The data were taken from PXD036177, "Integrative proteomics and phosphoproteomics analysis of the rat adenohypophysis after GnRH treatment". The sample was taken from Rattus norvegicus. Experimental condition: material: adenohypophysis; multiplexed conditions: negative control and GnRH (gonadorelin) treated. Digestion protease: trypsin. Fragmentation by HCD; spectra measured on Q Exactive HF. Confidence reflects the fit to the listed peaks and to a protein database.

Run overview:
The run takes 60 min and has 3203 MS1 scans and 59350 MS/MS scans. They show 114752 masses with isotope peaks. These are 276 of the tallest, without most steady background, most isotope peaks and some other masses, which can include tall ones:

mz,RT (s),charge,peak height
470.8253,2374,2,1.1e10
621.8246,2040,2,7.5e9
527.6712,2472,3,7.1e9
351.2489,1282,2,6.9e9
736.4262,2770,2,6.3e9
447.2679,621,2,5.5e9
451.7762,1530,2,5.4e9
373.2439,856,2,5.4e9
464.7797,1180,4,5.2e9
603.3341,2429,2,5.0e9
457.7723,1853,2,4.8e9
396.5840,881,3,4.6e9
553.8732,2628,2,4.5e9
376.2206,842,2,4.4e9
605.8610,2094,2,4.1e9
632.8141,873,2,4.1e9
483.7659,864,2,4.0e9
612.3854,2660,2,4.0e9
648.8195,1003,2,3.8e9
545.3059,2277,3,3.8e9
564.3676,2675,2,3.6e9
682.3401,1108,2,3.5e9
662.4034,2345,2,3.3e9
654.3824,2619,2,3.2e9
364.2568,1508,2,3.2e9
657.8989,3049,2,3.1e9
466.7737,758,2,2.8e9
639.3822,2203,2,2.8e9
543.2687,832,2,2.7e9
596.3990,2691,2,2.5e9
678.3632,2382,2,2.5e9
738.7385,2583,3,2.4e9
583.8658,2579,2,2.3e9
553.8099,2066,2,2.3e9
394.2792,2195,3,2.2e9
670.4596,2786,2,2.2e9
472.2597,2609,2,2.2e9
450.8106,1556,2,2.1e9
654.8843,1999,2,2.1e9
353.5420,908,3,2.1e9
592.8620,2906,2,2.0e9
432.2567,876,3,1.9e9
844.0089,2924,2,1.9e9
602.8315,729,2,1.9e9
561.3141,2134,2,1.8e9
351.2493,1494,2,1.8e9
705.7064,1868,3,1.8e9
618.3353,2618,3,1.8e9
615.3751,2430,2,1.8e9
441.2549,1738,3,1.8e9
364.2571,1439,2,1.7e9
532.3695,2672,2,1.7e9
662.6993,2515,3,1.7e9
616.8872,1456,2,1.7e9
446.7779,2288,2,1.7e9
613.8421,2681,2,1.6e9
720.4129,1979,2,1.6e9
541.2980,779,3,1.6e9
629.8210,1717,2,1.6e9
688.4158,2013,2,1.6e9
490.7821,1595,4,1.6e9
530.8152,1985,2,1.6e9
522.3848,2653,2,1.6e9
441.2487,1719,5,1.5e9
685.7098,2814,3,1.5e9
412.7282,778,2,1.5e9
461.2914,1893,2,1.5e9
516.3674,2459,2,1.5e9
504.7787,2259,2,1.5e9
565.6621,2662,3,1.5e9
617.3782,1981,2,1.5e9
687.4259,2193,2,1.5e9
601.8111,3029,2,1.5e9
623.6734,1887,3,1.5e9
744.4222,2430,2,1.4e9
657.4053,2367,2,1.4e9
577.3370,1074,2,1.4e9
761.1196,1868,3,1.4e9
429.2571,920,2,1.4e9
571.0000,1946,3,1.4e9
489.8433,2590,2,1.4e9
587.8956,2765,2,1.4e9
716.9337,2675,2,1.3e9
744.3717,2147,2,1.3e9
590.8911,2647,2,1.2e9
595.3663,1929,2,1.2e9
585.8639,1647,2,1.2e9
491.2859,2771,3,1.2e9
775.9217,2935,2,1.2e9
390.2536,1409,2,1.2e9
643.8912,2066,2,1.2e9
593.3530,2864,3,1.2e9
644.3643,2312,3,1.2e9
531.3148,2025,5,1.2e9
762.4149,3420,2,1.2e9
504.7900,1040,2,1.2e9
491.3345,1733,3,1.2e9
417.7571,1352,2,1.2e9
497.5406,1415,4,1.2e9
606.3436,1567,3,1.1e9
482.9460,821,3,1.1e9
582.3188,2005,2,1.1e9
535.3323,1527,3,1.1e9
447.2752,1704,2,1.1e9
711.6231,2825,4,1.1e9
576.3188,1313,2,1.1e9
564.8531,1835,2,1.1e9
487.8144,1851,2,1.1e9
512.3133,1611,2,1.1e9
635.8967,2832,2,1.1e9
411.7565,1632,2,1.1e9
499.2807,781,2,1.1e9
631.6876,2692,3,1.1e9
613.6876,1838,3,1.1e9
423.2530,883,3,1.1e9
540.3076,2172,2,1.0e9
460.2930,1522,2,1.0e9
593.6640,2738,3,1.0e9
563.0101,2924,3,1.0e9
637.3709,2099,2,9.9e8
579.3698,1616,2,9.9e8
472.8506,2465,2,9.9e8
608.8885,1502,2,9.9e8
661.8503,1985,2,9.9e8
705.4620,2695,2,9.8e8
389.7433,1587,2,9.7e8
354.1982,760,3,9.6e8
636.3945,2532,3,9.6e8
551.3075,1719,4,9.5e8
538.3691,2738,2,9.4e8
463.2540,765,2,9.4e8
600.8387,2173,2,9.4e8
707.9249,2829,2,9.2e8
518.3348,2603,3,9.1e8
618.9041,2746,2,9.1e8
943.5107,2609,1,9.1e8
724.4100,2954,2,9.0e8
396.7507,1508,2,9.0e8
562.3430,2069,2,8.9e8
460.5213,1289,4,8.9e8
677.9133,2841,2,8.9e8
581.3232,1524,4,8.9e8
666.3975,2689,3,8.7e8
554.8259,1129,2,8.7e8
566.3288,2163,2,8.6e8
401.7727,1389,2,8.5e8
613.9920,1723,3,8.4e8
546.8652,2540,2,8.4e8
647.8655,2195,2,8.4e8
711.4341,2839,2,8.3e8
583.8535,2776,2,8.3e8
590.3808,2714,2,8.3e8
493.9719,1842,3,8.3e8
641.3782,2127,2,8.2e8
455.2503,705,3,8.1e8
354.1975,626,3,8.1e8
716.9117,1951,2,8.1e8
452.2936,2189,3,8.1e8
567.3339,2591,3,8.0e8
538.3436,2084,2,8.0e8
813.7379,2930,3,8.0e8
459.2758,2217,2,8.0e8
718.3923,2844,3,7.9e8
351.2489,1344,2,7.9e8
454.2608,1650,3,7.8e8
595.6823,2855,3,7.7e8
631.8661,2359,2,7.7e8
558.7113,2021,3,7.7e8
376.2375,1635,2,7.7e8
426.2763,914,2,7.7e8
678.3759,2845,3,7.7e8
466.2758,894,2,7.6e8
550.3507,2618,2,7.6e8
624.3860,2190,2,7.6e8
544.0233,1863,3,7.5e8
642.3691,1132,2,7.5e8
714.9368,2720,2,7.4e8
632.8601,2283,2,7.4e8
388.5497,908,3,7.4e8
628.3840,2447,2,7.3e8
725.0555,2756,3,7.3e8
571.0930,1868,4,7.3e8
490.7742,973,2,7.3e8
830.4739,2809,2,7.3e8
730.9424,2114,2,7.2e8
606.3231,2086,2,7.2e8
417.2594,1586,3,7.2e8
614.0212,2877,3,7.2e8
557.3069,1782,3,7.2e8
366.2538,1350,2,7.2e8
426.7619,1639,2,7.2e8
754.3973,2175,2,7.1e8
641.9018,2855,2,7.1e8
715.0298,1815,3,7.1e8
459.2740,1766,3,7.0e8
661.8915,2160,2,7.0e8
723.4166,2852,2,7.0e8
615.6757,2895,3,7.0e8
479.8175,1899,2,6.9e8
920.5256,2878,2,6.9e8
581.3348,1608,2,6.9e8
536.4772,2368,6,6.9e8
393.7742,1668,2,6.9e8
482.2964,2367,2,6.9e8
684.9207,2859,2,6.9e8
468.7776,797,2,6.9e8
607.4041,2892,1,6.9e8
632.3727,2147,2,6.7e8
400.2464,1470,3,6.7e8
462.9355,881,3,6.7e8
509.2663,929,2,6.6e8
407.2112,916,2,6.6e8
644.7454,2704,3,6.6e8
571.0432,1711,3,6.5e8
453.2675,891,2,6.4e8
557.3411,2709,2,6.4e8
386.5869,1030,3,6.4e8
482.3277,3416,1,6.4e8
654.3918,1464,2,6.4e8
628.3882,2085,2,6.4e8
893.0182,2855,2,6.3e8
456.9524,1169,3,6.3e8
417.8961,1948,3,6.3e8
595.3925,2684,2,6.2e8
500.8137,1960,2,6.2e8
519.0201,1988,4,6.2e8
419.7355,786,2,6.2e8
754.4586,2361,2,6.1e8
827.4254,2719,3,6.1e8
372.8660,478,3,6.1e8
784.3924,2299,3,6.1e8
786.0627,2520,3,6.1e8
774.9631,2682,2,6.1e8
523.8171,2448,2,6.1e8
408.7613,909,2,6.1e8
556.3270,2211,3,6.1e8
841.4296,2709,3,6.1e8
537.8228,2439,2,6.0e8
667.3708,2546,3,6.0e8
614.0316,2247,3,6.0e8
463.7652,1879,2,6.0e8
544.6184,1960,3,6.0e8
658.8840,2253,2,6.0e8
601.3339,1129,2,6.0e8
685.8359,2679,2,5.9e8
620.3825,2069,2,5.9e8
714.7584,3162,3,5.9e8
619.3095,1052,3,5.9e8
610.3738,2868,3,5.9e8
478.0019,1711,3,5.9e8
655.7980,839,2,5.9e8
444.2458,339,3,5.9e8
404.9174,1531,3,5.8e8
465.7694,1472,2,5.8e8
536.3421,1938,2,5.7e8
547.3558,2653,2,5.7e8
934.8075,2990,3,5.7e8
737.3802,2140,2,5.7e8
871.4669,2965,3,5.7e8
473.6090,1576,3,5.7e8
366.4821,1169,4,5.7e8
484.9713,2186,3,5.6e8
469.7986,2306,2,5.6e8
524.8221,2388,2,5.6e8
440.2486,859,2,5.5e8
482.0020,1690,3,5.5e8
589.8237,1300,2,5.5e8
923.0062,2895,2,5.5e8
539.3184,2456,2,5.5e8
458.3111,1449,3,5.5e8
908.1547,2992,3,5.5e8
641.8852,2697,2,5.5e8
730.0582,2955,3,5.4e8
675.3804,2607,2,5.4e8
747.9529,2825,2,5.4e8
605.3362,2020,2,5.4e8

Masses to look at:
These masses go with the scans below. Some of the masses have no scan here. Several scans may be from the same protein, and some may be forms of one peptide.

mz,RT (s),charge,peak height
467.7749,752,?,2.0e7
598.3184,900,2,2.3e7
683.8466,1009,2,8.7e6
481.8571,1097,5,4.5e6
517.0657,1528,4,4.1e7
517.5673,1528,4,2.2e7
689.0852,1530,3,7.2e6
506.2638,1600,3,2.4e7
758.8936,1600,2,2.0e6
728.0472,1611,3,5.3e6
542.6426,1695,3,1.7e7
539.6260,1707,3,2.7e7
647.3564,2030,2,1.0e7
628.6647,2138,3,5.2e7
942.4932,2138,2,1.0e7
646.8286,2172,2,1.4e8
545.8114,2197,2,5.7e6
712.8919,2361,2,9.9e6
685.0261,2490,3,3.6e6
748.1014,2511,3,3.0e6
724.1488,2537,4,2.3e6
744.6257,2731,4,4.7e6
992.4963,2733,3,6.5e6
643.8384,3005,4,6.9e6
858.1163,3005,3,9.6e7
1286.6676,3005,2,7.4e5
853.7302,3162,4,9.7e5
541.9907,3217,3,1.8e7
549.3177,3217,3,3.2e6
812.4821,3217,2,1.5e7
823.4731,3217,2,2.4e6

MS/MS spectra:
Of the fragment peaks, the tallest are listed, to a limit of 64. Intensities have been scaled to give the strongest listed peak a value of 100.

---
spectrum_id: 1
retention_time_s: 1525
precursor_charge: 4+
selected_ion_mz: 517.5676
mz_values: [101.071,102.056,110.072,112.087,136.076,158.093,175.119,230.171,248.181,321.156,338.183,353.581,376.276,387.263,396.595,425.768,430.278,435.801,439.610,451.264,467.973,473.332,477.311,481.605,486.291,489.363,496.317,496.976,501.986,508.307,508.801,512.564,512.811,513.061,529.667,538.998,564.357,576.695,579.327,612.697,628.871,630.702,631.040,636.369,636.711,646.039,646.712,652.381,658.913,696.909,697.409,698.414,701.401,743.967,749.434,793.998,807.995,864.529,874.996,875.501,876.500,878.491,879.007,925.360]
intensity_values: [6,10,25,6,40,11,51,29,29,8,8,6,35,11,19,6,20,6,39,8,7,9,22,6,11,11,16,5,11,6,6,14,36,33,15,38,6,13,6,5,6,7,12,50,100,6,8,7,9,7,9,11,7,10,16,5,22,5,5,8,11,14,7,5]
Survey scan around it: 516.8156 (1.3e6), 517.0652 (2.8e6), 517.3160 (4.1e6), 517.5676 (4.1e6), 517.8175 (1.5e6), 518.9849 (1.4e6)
Fragment ions: imm(Q) (101.071), imm(E) (102.056), imm(R-NH3) (112.087), imm(Y) (136.076), y1-NH3 (158.093), y1 (175.119), cleaved tag (230.171), y2-NH3 (321.156), y2 (338.183), b3+++ (353.581), b4+++ (396.595), b5+++ (439.610), y3 (451.264), b6+++ (477.311), b7+++ (496.317), parent-H2O++++ (512.564), parent-NH3++++ (512.811), parent-NH3++++ iso1 (513.061), b8+++ (538.998), b9+++ (576.695), y4 (579.327), b10+++ (631.040), b5++ (658.913), b7++ (743.967), y6 (749.434), b8++ (807.995), b9++ (864.529)
Peptide matches:
- [TMT6plex]-K[TMT6plex]K[TMT6plex]NEELGQLYR picked at isotope +2 [99%]
From: Pyridoxine-5'-phosphate oxidase (Pnpo, O88794)

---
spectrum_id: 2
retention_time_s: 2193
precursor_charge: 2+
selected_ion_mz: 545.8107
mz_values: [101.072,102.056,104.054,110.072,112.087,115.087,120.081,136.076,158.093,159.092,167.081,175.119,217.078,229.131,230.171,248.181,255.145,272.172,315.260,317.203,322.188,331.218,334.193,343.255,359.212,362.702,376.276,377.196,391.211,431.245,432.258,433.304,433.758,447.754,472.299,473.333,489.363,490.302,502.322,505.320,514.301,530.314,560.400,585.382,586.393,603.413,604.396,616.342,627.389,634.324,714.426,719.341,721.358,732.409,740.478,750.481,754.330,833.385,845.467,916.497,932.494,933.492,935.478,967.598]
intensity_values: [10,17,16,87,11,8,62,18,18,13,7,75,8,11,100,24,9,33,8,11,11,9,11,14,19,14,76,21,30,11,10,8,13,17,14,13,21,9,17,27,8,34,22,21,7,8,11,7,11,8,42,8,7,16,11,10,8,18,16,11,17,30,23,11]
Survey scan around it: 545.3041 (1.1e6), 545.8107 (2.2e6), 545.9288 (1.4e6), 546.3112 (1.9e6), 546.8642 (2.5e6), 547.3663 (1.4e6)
Fragment ions: imm(E) (102.056), imm(M) (104.054), imm(R-NH3) (112.087), y1-NH3 (158.093), y1 (175.119), y2-NH3 (229.131), cleaved tag (230.171), a1 (331.218), b1 (359.212), y3 (377.196), b2 (472.299), b3 (585.382), b4 (714.426), y6 (732.409), b5 (845.467), b6 (916.497)
Peptide matches:
- [TMT6plex]-ELLEMAR [98%]
From: Interferon regulatory factor 3 (Irf3, F7EXX5)

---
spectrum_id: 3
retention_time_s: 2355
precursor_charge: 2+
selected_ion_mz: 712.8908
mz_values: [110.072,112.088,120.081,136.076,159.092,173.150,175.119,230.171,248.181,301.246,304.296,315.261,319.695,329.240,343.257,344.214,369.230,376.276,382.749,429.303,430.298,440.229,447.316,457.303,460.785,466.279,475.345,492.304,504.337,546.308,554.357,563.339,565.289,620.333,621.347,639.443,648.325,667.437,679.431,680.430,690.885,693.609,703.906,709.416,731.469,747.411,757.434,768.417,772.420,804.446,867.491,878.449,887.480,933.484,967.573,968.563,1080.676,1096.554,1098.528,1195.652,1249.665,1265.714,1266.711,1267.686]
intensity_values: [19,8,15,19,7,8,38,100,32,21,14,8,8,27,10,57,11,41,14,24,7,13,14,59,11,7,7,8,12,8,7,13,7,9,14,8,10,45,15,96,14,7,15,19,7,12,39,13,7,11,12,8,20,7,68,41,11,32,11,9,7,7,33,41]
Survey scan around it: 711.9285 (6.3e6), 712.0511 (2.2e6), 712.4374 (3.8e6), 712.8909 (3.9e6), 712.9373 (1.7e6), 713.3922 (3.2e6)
Fragment ions: imm(R-NH3) (112.088), imm(F) (120.081), imm(Y) (136.076), y1 (175.119), cleaved tag (230.171), a1 (301.246), b1 (329.240), y5-NH3 (440.229), b2 (492.304), b3 (621.347), b4 (768.417), y8 (804.446), b5 (867.491), y9 (933.484), y10 (1096.554)
Peptide matches:
- [TMT6plex]-VYEFVTPGGAR [99%]
From: Interferon regulatory factor 3 (Irf3, F7EXX5)

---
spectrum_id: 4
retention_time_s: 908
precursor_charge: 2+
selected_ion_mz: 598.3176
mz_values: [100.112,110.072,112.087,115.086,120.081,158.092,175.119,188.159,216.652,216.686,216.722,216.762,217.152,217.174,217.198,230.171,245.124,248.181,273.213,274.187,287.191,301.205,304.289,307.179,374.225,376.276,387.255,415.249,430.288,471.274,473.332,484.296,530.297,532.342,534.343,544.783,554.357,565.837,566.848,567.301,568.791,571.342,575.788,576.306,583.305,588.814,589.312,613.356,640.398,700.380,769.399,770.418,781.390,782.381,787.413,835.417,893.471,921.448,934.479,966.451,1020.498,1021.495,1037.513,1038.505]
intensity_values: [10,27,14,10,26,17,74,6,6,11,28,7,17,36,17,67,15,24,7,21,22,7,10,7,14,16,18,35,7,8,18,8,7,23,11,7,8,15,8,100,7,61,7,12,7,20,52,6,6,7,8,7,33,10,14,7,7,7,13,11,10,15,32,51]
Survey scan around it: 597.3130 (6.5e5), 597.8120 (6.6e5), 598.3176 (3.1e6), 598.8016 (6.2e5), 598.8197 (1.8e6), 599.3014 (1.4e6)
Fragment ions: imm(R-NH3) (112.087), imm(F) (120.081), y1-NH3 (158.092), y1 (175.119), cleaved tag (230.171), y2-NH3 (245.124), b1 (287.191), a2 (387.255), b2 (415.249), parent-H2O++ (589.312), b4 (613.356), b5 (700.380), b6-H2O (769.399), y7 (781.390), b6 (787.413), b7 (934.479)
Peptide matches:
- [TMT6plex]-GQPTSSFSR [99%]
From: SPT6 homolog, histone chaperone and transcription elongation factor (Supt6h, F1LR36)

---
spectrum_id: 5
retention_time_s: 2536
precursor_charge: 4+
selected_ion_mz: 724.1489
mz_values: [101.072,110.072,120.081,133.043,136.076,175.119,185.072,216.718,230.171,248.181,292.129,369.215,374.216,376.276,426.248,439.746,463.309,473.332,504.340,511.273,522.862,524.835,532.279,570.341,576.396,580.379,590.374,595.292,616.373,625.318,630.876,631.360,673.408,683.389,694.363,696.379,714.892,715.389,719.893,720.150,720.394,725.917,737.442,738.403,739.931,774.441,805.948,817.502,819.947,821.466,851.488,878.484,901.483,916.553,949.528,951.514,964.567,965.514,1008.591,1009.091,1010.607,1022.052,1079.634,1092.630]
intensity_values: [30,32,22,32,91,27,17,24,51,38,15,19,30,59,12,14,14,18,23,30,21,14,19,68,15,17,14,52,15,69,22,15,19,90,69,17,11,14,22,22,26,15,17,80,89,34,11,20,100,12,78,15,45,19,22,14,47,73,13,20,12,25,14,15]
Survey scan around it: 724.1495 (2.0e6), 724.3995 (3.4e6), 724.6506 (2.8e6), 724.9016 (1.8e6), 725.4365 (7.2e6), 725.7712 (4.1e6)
Fragment ions: imm(Q) (101.072), imm(H) (110.072), imm(C(cam)) (133.043), imm(Y) (136.076), y1 (175.119), cleaved tag (230.171), internal YQ (292.129), y4 (374.216), y8++ (426.248), y5 (511.273), b9++ (570.341), y6 (625.318), b11++ (683.389), parent-NH3++++ (719.893), parent-NH3++++ iso1 (720.150), parent-NH3++++ iso2 (720.394), y7 (738.403), b12++ (739.931), b13++ (819.947), y8 (851.488), b14++ (901.483), y9 (964.567), b15++ (965.514), b16++ (1022.052), y10 (1092.630)
Peptide matches:
- [TMT6plex]-VTSVRPAAQPEIC[Carbamidomethyl]YQLLLNHGAAR [99%]
From: Ankyrin repeat and SOCS box-containing 4 (Asb4, A0ABK0LWN7)

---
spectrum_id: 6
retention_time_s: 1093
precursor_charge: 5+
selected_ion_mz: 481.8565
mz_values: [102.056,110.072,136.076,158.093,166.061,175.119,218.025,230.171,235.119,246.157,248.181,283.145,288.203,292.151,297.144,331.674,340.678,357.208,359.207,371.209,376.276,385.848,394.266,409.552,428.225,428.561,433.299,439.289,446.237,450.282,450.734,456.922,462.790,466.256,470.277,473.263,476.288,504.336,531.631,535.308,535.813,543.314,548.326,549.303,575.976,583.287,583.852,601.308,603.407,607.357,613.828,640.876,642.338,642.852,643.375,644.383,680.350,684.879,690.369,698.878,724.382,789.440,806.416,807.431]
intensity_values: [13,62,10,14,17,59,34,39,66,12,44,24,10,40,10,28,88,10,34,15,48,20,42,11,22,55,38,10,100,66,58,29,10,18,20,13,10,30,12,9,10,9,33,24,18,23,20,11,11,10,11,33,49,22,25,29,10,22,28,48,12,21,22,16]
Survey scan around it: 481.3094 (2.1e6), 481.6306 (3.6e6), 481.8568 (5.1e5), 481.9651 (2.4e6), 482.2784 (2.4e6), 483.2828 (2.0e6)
Fragment ions: no ion series assigned
Peptide matches: none found

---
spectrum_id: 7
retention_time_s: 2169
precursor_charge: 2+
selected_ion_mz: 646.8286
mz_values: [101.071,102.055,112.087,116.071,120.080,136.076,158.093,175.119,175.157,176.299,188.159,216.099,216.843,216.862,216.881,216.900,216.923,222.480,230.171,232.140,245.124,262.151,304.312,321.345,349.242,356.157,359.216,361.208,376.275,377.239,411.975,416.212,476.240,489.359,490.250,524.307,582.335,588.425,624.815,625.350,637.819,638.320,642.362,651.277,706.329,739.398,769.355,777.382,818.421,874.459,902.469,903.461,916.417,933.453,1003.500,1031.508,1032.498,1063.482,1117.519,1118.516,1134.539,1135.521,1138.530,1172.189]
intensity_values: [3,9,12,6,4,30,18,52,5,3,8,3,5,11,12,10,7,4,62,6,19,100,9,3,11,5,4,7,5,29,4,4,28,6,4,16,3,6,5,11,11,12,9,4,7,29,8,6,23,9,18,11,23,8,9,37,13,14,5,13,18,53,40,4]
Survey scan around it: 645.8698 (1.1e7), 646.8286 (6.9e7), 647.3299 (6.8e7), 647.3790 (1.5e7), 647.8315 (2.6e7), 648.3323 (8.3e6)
Fragment ions: imm(E) (102.055), imm(R-NH3) (112.087), imm(F) (120.080), imm(Y) (136.076), y1-NH3 (158.093), y1 (175.119), internal TN (216.099), cleaved tag (230.171), y2-NH3 (245.124), y2 (262.151), a1 (349.242), b1 (377.239), b2 (524.307), b3 (625.350), parent-H2O++ (637.819), parent-NH3++ (638.320), y5-NH3 (651.277), b4 (739.398), y6 (769.355), b5 (902.469), y7 (916.417), b6 (1031.508)
Peptide matches:
- [TMT6plex]-FFTNYESR [99%]
From: Pyridoxine-5'-phosphate oxidase (Pnpo, O88794)

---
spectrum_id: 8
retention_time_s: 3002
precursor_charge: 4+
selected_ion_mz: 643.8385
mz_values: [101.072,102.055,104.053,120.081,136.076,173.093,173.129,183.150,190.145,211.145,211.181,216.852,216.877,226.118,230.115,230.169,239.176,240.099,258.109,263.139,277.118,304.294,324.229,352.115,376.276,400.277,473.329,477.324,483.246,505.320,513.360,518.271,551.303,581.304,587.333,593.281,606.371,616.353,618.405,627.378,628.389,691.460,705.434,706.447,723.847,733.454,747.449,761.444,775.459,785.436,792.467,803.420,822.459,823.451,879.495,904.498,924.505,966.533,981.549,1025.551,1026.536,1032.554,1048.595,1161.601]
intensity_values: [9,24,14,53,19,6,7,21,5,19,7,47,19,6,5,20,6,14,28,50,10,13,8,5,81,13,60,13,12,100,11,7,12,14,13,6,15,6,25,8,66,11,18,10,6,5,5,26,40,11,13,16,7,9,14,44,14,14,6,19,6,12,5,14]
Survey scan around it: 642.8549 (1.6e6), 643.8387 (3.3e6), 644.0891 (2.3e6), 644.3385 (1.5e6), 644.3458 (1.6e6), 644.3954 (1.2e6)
Fragment ions: imm(Q) (101.072), imm(E) (102.055), imm(M) (104.053), imm(F) (120.081), internal AT (173.093), internal AAS (230.115), cleaved tag (230.169), internal EQ-H2O (240.099), internal EQ (258.109), internal FE (277.118), y1 (376.276), b2 (400.277), y2 (505.320), b3 (513.360), y3 (618.405), b4 (628.389), y4 (705.434), b5 (775.459), y5 (792.467), y6 (879.495), b6 (904.498), y7 (966.533), b7 (1032.554), b8 (1161.601)
Peptide matches:
- [TMT6plex]-VALDFEQEMATAASSSSLEK[TMT6plex] [99%]
From: Actin, cytoplasmic 2 (Actg1, P63259) (or a close relative)

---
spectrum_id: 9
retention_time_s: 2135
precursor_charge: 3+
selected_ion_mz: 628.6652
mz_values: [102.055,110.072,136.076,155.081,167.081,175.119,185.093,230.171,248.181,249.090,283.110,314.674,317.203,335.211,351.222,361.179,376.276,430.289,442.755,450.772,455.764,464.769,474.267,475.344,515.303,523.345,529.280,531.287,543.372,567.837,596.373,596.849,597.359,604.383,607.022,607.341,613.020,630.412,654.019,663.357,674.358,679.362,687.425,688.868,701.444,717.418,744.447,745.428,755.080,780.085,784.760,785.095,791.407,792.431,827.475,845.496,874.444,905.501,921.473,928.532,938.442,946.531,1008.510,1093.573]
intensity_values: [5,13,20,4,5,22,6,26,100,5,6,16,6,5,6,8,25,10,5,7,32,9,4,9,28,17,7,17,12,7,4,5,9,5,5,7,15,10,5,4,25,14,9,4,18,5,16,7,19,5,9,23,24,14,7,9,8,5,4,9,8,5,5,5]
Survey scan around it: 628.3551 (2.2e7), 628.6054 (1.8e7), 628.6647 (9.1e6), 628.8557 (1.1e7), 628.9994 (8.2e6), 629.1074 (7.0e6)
Fragment ions: imm(Y) (136.076), y1 (175.119), cleaved tag (230.171), y6++ (314.674), y3 (361.179), b2 (430.289), y4 (474.267), y5 (531.287), b3 (543.372), b5 (687.425), b6 (744.447), y7 (791.407), b7-H2O (827.475), b7 (845.496), y8-CH4SO (874.444), b8-H2O (928.532), y8 (938.442), b9 (1093.573)
Peptide matches:
- [TMT6plex]-TVLSGGTTM[Oxidation]YPGIADR [98%]
From: Actin, cytoplasmic 2 (Actg1, P63259) (or a close relative)

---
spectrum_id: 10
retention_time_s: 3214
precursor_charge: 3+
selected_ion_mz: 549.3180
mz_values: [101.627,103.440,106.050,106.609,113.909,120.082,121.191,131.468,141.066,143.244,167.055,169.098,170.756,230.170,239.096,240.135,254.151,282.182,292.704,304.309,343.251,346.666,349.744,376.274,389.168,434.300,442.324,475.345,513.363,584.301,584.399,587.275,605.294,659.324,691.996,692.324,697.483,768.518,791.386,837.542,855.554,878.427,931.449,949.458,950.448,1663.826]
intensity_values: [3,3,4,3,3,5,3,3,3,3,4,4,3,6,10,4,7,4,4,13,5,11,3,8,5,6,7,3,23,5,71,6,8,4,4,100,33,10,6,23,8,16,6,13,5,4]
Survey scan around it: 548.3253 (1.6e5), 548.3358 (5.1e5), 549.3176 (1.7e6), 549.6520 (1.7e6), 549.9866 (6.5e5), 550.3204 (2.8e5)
Fragment ions: y1 (106.050), internal PA (169.098), cleaved tag (230.170), internal PAL (282.182), b1 (343.251), b2 (442.324), b3 (513.363), b4 (584.399), y7 (692.324), b5 (697.483), b6 (768.518), y8 (791.386), b7-H2O (837.542), b7 (855.554), y9 (878.427), y10-H2O (931.449), y10 (949.458)
Peptide matches:
- [TMT6plex]-LVAALASVPALPGES and a sodium ion in place of a proton (+21.982 Da), position not fixed by the fragments [90%]
From: Aminoacylase-1A (Acy1a, Q6AYS7) (or a close relative)

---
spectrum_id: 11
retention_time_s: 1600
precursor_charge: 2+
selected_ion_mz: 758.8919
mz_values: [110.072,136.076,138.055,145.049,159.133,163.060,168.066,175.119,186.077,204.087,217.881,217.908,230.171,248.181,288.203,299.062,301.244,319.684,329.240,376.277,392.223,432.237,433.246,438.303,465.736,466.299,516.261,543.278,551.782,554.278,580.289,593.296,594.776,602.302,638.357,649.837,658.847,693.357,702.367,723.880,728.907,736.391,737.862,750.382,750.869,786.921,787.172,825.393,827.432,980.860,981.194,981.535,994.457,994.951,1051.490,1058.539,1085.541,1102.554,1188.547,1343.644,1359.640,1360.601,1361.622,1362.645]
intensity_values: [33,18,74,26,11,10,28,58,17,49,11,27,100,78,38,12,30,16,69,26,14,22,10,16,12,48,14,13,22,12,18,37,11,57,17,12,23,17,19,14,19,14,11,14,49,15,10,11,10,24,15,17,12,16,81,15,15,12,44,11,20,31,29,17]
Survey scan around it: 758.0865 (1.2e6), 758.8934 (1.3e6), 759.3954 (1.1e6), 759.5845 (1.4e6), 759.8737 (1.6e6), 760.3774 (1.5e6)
Fragment ions: imm(H) (110.072), imm(Y) (136.076), y1 (175.119), cleaved tag (230.171), a1 (301.244), b1 (329.240), y3 (432.237), a2 (438.303), b2 (466.299), b7++ (543.278), y9++ (594.776), parent-NH3++ (750.382), y6 (825.393), y8 (1051.490), b7 (1085.541), y9 (1188.547)
Peptide matches:
- [TMT6plex]-VHPETYEWAR [95%]
From: SPT6 homolog, histone chaperone and transcription elongation factor (Supt6h, F1LR36)

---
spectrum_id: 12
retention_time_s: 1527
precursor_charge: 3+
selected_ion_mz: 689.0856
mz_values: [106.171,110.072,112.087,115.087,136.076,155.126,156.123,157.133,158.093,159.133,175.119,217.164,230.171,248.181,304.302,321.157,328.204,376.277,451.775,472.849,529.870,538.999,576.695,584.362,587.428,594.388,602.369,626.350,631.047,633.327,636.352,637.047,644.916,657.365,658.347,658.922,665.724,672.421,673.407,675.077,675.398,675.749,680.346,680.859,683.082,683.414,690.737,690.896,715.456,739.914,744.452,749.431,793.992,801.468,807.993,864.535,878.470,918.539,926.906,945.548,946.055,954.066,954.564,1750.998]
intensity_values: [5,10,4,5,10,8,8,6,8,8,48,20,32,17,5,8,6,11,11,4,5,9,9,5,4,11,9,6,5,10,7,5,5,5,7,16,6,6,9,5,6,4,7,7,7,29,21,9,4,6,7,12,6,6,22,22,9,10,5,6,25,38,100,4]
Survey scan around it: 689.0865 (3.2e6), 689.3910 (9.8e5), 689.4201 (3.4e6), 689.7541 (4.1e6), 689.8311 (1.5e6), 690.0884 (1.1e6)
Fragment ions: imm(R-NH3) (112.087), imm(Y) (136.076), y1-NH3 (158.093), y1 (175.119), cleaved tag (230.171), y2-NH3 (321.157), b2++ (472.849), b3++ (529.870), b1 (587.428), b4++ (594.388), y5 (636.352), b5++ (658.922), parent-H2O+++ (683.082), parent-NH3+++ (683.414), b6++ (715.456), y10++ (739.914), y6 (749.431), b8++ (807.993), b9++ (864.535), y7 (878.470), b10++ (946.055)
Peptide matches:
- [TMT6plex]-K[TMT6plex]K[TMT6plex]NEELGQLYR [99%]
From: Pyridoxine-5'-phosphate oxidase (Pnpo, O88794)

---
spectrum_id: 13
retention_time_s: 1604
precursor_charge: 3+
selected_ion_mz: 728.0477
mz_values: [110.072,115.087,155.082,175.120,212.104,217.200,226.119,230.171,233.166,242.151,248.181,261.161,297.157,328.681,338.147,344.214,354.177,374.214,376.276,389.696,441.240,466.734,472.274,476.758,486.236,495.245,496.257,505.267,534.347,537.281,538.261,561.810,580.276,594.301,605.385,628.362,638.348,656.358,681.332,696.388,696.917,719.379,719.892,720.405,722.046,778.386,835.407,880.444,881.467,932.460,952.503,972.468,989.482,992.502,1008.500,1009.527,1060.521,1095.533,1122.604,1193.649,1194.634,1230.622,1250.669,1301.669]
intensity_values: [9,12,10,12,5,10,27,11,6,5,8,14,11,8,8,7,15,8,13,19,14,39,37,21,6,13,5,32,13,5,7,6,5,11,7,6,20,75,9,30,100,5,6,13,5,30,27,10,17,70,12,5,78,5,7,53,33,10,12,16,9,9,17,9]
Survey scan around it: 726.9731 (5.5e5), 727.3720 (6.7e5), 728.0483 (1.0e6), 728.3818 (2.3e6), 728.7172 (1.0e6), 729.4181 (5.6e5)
Fragment ions: internal GP (155.082), y1 (175.120), internal GPG (212.104), internal QP (226.119), cleaved tag (230.171), internal AGL (242.151), internal PQA (297.157), b1 (344.214), internal PQAG (354.177), y4 (374.214), y8++ (389.696), y10++ (466.734), b2 (472.274), y11-H2O++ (486.236), y11++ (495.245), y5 (537.281), internal PSPQAG (538.261), y6 (594.301), a4 (628.362), b4-H2O (638.348), b4 (656.358), y7 (681.332), parent-H2O+++ (722.046), y8 (778.386), y9 (835.407), b6 (881.467), y10 (932.460), b7 (952.503), y11 (989.482), b8-NH3 (992.502), b8 (1009.527), y12 (1060.521), b9 (1122.604), b10 (1193.649), y14 (1230.622), b11 (1250.669), y15 (1301.669)
Peptide matches:
- [TMT6plex]-NQPSPQAGLAGPGPSGYGAAR [99%]
From: Synaptojanin-1 (Synj1, Q62910)

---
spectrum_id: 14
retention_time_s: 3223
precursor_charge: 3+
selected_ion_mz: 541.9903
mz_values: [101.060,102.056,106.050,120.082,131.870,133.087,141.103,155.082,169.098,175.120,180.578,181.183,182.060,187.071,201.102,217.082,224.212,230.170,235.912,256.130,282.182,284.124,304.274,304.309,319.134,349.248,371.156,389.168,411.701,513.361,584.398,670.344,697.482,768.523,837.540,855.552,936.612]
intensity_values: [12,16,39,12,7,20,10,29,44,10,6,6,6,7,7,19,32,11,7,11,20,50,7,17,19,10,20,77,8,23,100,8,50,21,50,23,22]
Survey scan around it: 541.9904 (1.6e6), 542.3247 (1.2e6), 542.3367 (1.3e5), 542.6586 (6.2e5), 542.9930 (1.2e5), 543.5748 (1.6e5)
Compared with scan 10, the neutral mass is about 21.98 Da lighter. Recurring here: that scan's b3, b4, b5, b6, b7 and y1. Shifted by that mass: that scan's y7 to 670.344.
Fragment ions: imm(E) (102.056), y1 (106.050), internal PA-CO (141.103), internal PG (155.082), internal PA (169.098), internal GE (187.071), y2-H2O (217.082), cleaved tag (230.170), internal PAL (282.182), internal PGE (284.124), y4-H2O (371.156), y4 (389.168), b3 (513.361), b4 (584.398), y7 (670.344), b5 (697.482), b6 (768.523), b7-H2O (837.540), b7 (855.552), b8-H2O (936.612)
Peptide matches:
- [TMT6plex]-LVAALASVPALPGES [99%]
From: Aminoacylase-1A (Acy1a, Q6AYS7) (or a close relative)

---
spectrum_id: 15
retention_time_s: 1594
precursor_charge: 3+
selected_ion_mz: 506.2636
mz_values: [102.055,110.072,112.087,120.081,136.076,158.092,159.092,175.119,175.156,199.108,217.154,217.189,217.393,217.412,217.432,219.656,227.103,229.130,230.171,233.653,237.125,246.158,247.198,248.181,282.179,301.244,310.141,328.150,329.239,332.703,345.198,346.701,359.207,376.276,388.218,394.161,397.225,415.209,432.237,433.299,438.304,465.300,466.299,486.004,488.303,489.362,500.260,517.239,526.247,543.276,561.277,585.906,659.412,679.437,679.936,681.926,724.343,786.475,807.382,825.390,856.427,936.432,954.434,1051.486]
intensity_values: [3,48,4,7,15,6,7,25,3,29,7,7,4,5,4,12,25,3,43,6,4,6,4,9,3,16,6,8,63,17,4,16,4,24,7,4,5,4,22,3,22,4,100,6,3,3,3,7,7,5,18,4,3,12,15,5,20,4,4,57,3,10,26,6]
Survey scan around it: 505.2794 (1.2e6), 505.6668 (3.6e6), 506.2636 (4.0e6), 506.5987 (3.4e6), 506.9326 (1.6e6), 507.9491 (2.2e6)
The same neutral mass as scan 11, in a different charge state and at about the same time. The peaks in common include that scan's b1, b2, b7++, y1, y3, y6 and y8.
Fragment ions: imm(E) (102.055), imm(H) (110.072), imm(R-NH3) (112.087), imm(Y) (136.076), y1-NH3 (158.092), imm(W) (159.092), y1 (175.119), internal PE-CO (199.108), internal PE (227.103), y2-NH3 (229.130), cleaved tag (230.171), b2++ (233.653), y2 (246.158), b3++ (282.179), a1 (301.244), internal PET-H2O (310.141), internal PET (328.150), b1 (329.239), b4++ (346.701), b5-H2O++ (388.218), internal ETY (394.161), b5++ (397.225), y3-NH3 (415.209), y3 (432.237), a2 (438.304), b2 (466.299), parent-H2O+++ (500.260), y8-H2O++ (517.239), y8++ (526.247), b7++ (543.276), y4 (561.277), y5 (724.343), y6-H2O (807.382), y6 (825.390), y7 (954.434), y8 (1051.486)
Peptide matches:
- [TMT6plex]-VHPETYEWAR [99%]
From: SPT6 homolog, histone chaperone and transcription elongation factor (Supt6h, F1LR36)

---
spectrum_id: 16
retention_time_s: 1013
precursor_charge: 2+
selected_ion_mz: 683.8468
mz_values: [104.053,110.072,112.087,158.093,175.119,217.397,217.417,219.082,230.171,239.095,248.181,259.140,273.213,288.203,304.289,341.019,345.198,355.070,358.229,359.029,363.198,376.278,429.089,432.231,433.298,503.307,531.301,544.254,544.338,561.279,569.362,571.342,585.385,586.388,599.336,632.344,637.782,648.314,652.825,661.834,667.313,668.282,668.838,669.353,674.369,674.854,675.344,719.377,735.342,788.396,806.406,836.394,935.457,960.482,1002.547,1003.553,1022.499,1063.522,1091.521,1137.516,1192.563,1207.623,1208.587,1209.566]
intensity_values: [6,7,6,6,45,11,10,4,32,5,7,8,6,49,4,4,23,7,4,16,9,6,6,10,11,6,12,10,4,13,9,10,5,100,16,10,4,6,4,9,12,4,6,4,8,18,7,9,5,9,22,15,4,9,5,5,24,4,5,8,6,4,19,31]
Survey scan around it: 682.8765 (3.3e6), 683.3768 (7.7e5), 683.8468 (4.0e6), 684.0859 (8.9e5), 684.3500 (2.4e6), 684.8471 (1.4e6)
Fragment ions: imm(M) (104.053), imm(R-NH3) (112.087), y1-NH3 (158.093), y1 (175.119), cleaved tag (230.171), y2-NH3 (259.140), b1 (345.198), b2 (432.231), a3 (503.307), b3 (531.301), y5-NH3 (544.254), y5 (561.279), b4 (632.344), y6 (648.314), parent-NH3++ (675.344), b5 (719.377), y7 (735.342), b6-H2O (788.396), b6 (806.406), y8 (836.394), y9 (935.457), b8 (960.482), y10 (1022.499), a9 (1063.522), b9 (1091.521), b10 (1192.563)
Peptide matches:
- [TMT6plex]-DSVTSSPGMTR [99%]
From: DnaJ homolog subfamily C member 1 (Dnajc1, F1LVX1)

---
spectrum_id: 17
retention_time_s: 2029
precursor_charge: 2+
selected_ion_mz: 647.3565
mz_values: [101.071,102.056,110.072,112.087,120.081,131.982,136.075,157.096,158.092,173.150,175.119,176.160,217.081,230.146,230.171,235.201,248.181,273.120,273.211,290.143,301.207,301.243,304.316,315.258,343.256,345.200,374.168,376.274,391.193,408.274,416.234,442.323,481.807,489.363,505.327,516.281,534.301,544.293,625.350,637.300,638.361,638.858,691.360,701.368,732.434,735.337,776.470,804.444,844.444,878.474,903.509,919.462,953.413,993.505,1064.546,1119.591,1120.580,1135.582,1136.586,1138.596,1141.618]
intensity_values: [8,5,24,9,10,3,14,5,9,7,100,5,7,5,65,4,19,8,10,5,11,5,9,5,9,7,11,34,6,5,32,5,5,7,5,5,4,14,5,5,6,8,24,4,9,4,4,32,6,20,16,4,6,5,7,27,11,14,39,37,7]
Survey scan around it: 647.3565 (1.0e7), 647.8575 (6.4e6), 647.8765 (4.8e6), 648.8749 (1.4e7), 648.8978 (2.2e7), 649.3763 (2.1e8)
Fragment ions: imm(Q) (101.071), imm(R-NH3) (112.087), imm(F) (120.081), y1-NH3 (158.092), y1 (175.119), internal TD (217.081), cleaved tag (230.171), y2-NH3 (273.120), a1 (273.211), y2 (290.143), b1 (301.207), y3-NH3 (374.168), y3 (391.193), b2 (416.234), b3 (544.293), b4 (691.360), b5 (804.444), y7 (878.474), b6 (903.509), y8 (993.505), b8 (1119.591)
Peptide matches:
- [TMT6plex]-ADQFLVTDR [99%]
From: Nucleolar protein 11 (Nol11, A0A0G2K1A9)

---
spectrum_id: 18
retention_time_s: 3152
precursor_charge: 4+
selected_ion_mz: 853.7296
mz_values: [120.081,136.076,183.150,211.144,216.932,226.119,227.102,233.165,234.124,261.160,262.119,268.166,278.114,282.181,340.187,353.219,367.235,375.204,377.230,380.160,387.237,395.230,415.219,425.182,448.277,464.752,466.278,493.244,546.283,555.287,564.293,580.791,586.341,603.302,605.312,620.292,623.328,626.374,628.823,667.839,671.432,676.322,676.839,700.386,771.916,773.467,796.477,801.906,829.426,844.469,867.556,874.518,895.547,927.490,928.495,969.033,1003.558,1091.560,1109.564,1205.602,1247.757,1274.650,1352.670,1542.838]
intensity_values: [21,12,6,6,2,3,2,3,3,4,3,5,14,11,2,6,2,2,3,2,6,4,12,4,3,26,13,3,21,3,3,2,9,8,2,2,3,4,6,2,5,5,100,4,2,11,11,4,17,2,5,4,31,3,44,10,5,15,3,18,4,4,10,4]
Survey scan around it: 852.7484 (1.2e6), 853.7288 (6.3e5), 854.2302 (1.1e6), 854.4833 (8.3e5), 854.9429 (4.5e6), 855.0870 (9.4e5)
Fragment ions: y7++ (387.237), y4 (466.278), b3 (586.341), y14++ (771.916), y7 (773.467), b5 (796.477), a6 (867.556), y8 (874.518), b6 (895.547), y18++ (969.033), y9 (1003.558), b10 (1247.757), y14 (1542.838)
Peptide matches:
- [TMT6plex]-LQDPLVPIAAPMPPSIPQSNLETPPLPPPR [90%]
From: Synaptojanin-1 (Synj1, Q62910)

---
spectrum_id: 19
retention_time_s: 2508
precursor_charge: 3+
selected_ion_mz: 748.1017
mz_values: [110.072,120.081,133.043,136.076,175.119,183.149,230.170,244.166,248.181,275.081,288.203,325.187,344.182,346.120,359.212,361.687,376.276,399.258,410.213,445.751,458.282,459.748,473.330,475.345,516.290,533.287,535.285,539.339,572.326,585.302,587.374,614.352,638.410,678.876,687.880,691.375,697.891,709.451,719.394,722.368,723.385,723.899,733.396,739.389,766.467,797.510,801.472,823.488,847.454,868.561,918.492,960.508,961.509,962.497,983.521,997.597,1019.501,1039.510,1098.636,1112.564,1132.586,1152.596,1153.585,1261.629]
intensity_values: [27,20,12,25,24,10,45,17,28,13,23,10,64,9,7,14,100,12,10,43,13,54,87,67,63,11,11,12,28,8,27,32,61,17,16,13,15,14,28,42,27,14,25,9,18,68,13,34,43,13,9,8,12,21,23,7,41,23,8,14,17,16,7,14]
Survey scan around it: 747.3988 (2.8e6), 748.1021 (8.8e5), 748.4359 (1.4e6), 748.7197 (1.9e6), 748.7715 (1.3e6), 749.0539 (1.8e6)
Fragment ions: imm(H) (110.072), cleaved tag (230.170), internal PLN (325.187), internal LTE (344.182), b4++ (361.687), y1 (376.276), y5++ (399.258), b5++ (410.213), b6++ (459.748), y2 (473.330), b7++ (516.290), b3 (585.302), y3 (587.374), b9-H2O++ (614.352), b10-H2O++ (678.876), b10++ (687.880), b4 (722.368), b11++ (723.385), y5 (797.510), y6 (868.561), b6 (918.492), y7 (997.597), y8 (1098.636)
Peptide matches:
- [TMT6plex]-PEEHPVLLTEAPLNPK[TMT6plex] [99%]
From: Actin, cytoplasmic 2 (Actg1, P63259) (or a close relative)

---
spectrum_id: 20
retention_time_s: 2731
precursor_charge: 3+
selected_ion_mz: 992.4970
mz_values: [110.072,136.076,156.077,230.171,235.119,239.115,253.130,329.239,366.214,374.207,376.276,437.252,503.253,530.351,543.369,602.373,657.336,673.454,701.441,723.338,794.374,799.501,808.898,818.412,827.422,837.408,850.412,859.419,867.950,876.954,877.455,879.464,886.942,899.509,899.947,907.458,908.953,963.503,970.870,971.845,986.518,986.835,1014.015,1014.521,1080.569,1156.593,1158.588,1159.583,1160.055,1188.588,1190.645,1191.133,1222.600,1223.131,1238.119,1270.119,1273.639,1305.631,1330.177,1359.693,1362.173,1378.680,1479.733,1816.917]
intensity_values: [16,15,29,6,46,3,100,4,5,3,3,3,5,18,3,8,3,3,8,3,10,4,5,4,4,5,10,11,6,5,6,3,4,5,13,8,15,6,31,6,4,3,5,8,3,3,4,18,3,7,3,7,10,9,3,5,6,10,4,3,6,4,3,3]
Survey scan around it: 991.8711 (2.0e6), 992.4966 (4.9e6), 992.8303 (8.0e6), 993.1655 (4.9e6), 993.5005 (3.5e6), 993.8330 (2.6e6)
Fragment ions: imm(H) (110.072), imm(Y) (136.076), y1 (156.077), cleaved tag (230.171), y2-H2O (235.119), internal TH (239.115), y2 (253.130), y3 (366.214), internal PIY (374.207), y4 (437.252), internal PIYE (503.253), b4 (602.373), y6 (657.336), b5 (701.441), internal PIYEGY (723.338), b14++ (808.898), b15-H2O++ (850.412), b15++ (859.419), y16++ (877.455), b7-CH4SO (899.509), b16-H2O++ (899.947), b16++ (908.953), b7 (963.503), b18++ (1014.015), b18++ iso1 (1014.521), b10-CH4SO (1158.588), y10 (1159.583), b21++ (1188.588), b10 (1222.600), b22++ (1270.119), b23++ (1305.631), y12 (1359.693), b24++ (1362.173), b12 (1378.680), b13 (1479.733), b16 (1816.917)
Peptide matches:
- [TMT6plex]-TTGIVM[Oxidation]DSGDGVTHTVPIYEGYALPH [99%]
From: Actin, cytoplasmic 2 (Actg1, P63259) (or a close relative)

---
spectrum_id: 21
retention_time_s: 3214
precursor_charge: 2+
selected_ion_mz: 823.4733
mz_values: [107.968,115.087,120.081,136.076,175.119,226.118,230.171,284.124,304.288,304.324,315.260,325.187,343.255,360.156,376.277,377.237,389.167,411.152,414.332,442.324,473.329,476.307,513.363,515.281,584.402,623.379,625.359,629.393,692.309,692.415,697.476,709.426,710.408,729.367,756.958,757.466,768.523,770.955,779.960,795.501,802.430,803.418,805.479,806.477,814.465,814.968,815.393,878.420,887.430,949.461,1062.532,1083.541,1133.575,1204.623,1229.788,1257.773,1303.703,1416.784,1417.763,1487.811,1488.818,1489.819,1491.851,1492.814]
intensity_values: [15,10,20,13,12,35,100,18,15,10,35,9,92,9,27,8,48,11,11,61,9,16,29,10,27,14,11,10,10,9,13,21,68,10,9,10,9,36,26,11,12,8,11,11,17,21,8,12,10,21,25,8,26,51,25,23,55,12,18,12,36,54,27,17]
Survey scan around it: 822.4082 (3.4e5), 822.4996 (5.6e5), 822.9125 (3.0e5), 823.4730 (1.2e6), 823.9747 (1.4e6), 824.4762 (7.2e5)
Same neutral mass as scan 10, at another charge and at about the same time. The peaks in common include scan 10's b2, b3, b4, b5, b6, y7, y9 and y10.
Fragment ions: cleaved tag (230.171), a1 (315.260), b1 (343.255), y4 (411.152), a2 (414.332), b2 (442.324), b3 (513.363), b4 (584.402), y7 (692.309), b5 (697.476), b6 (768.523), parent-H2O++ (814.465), parent-NH3++ (814.968), y9 (878.420), y10 (949.461), y11 (1062.532), y12 (1133.575), y13 (1204.623), y14 (1303.703)
Peptide matches:
- [TMT6plex]-LVAALASVPALPGES with a sodium ion in place of a proton (+21.982 Da); the site is not settled [90%]
From: Aminoacylase-1A (Acy1a, Q6AYS7) (or a close relative)

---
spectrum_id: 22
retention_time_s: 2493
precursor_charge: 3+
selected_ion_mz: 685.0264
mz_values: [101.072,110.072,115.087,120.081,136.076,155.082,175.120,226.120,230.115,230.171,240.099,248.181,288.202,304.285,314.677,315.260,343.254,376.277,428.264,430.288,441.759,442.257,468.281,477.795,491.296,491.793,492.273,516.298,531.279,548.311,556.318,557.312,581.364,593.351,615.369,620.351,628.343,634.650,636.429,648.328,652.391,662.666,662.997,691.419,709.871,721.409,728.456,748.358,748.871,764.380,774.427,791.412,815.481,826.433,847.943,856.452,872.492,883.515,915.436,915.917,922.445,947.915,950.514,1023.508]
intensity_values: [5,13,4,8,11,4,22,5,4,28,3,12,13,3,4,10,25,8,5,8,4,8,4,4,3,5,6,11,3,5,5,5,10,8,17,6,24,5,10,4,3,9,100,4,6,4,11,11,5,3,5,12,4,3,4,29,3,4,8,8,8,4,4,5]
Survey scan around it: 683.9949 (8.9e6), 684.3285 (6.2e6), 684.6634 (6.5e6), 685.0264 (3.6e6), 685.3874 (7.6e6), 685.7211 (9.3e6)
Relative to scan 9, this peptide measures about 169.08 Da heavier. Shared peaks include scan 9's y1, y5, y6++ and y7.
Fragment ions: imm(Y) (136.076), y1 (175.120), cleaved tag (230.171), y6++ (314.677), b3 (516.298), y5 (531.279), b4 (615.369), y6 (628.343), b5 (728.456), y7 (791.412), b6 (815.481), b7 (872.492), y8 (922.445), y9 (1023.508)
Peptide matches:
- [TMT6plex]-ANTVLSGGTTMYPGIADR [99%]
From: Actin, cytoplasmic 2 (Actg1, P63259) (or a close relative)

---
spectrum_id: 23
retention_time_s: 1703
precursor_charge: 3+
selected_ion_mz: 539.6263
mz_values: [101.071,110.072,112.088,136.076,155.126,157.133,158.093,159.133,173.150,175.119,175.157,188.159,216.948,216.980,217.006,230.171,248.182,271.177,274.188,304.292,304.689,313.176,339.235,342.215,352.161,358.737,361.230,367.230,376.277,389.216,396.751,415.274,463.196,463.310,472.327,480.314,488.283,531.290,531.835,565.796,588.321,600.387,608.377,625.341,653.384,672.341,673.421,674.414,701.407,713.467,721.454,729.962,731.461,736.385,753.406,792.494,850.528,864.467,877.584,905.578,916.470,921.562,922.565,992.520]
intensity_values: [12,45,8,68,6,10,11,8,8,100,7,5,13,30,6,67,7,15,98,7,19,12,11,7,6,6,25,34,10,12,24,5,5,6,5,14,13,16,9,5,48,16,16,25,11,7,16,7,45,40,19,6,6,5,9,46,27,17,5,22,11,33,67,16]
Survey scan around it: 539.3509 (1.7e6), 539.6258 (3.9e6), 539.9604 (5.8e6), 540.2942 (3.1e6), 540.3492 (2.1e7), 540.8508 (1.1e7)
Fragment ions: imm(Q) (101.071), imm(H) (110.072), imm(R-NH3) (112.088), imm(Y) (136.076), y1-NH3 (158.093), y1 (175.119), cleaved tag (230.171), y2 (274.188), y5++ (313.176), internal HVD (352.161), y3 (389.216), y4 (488.283), b3 (531.290), b4 (588.321), y5 (625.341), b10++ (672.341), b5 (701.407), y6-NH3 (736.385), y6 (753.406), b6 (864.467), y7 (916.470), b7 (992.520)
Peptide matches:
- [TMT6plex]-VSDGIYQHVDVR [99%]
From: SPT6 homolog, histone chaperone and transcription elongation factor (Supt6h, F1LR36)

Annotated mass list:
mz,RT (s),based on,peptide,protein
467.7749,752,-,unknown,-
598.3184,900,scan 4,[TMT6plex]-GQPTSSFSR,Supt6h
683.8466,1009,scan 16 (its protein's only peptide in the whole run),[TMT6plex]-DSVTSSPGMTR,Dnajc1 (rests on one peptide)
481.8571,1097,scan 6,unknown,-
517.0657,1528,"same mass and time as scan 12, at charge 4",[TMT6plex]-K[TMT6plex]K[TMT6plex]NEELGQLYR,Pnpo
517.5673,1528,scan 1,[TMT6plex]-K[TMT6plex]K[TMT6plex]NEELGQLYR picked at isotope +2,Pnpo
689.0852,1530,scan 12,[TMT6plex]-K[TMT6plex]K[TMT6plex]NEELGQLYR,Pnpo
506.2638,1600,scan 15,[TMT6plex]-VHPETYEWAR,Supt6h
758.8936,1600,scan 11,[TMT6plex]-VHPETYEWAR,Supt6h
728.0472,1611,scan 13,[TMT6plex]-NQPSPQAGLAGPGPSGYGAAR,Synj1
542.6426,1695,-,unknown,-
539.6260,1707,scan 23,[TMT6plex]-VSDGIYQHVDVR,Supt6h
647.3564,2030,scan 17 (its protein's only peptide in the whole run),[TMT6plex]-ADQFLVTDR,Nol11 (rests on one peptide)
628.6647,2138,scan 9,[TMT6plex]-TVLSGGTTM[Oxidation]YPGIADR,Actg1 (or a close relative)
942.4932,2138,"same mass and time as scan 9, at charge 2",[TMT6plex]-TVLSGGTTM[Oxidation]YPGIADR,Actg1 (or a close relative)
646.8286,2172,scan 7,[TMT6plex]-FFTNYESR,Pnpo
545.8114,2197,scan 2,[TMT6plex]-ELLEMAR,Irf3
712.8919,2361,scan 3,[TMT6plex]-VYEFVTPGGAR,Irf3
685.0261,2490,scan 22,[TMT6plex]-ANTVLSGGTTMYPGIADR,Actg1 (or a close relative)
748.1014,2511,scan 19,[TMT6plex]-PEEHPVLLTEAPLNPK[TMT6plex],Actg1 (or a close relative)
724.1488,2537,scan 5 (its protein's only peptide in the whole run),[TMT6plex]-VTSVRPAAQPEIC[Carbamidomethyl]YQLLLNHGAAR,Asb4 (rests on one peptide)
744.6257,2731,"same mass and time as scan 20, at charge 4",[TMT6plex]-TTGIVM[Oxidation]DSGDGVTHTVPIYEGYALPH,Actg1 (or a close relative)
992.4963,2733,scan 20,[TMT6plex]-TTGIVM[Oxidation]DSGDGVTHTVPIYEGYALPH,Actg1 (or a close relative)
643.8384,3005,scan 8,[TMT6plex]-VALDFEQEMATAASSSSLEK[TMT6plex],Actg1 (or a close relative)
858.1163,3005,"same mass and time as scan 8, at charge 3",[TMT6plex]-VALDFEQEMATAASSSSLEK[TMT6plex],Actg1 (or a close relative)
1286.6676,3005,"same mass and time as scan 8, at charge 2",[TMT6plex]-VALDFEQEMATAASSSSLEK[TMT6plex],Actg1 (or a close relative)
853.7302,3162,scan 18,[TMT6plex]-LQDPLVPIAAPMPPSIPQSNLETPPLPPPR,Synj1
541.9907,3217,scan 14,[TMT6plex]-LVAALASVPALPGES,Acy1a (or a close relative)
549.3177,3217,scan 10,"[TMT6plex]-LVAALASVPALPGES and a sodium ion in place of a proton (+21.982 Da), position not fixed by the fragments",Acy1a (or a close relative)
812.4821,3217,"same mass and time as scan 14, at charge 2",[TMT6plex]-LVAALASVPALPGES,Acy1a (or a close relative)
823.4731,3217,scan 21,"[TMT6plex]-LVAALASVPALPGES plus a sodium ion in place of a proton (+21.982 Da), site not determined",Acy1a (or a close relative)

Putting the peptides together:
- Scans 1, 7 and 12: 2 peptides of Pyridoxine-5'-phosphate oxidase (Pnpo, O88794). These scans cover residues 109-116 and 186-196 of its 261 residues.
- Scans 2 and 3: 2 peptides of Interferon regulatory factor 3 (Irf3, F7EXX5). These scans cover residues 151-161 and 414-420 of its 466 residues.
- Scans 4, 11, 15 and 23: 3 peptides of SPT6 homolog, histone chaperone and transcription elongation factor (Supt6h, F1LR36). These scans cover residues 342-350, 1058-1067 and 1373-1384 of its 1726 residues.
- Scans 8, 9, 19, 20 and 22: 5 peptides of Actin, cytoplasmic 2 (Actg1, P63259). These scans cover residues 98-113, 148-173, 219-238 and 295-312 of its 375 residues. Each could also come from a close relative.
- Scans 13 and 18: 2 peptides of Synaptojanin-1 (Synj1, Q62910). These scans cover residues 1172-1192 and 1257-1286 of its 1574 residues.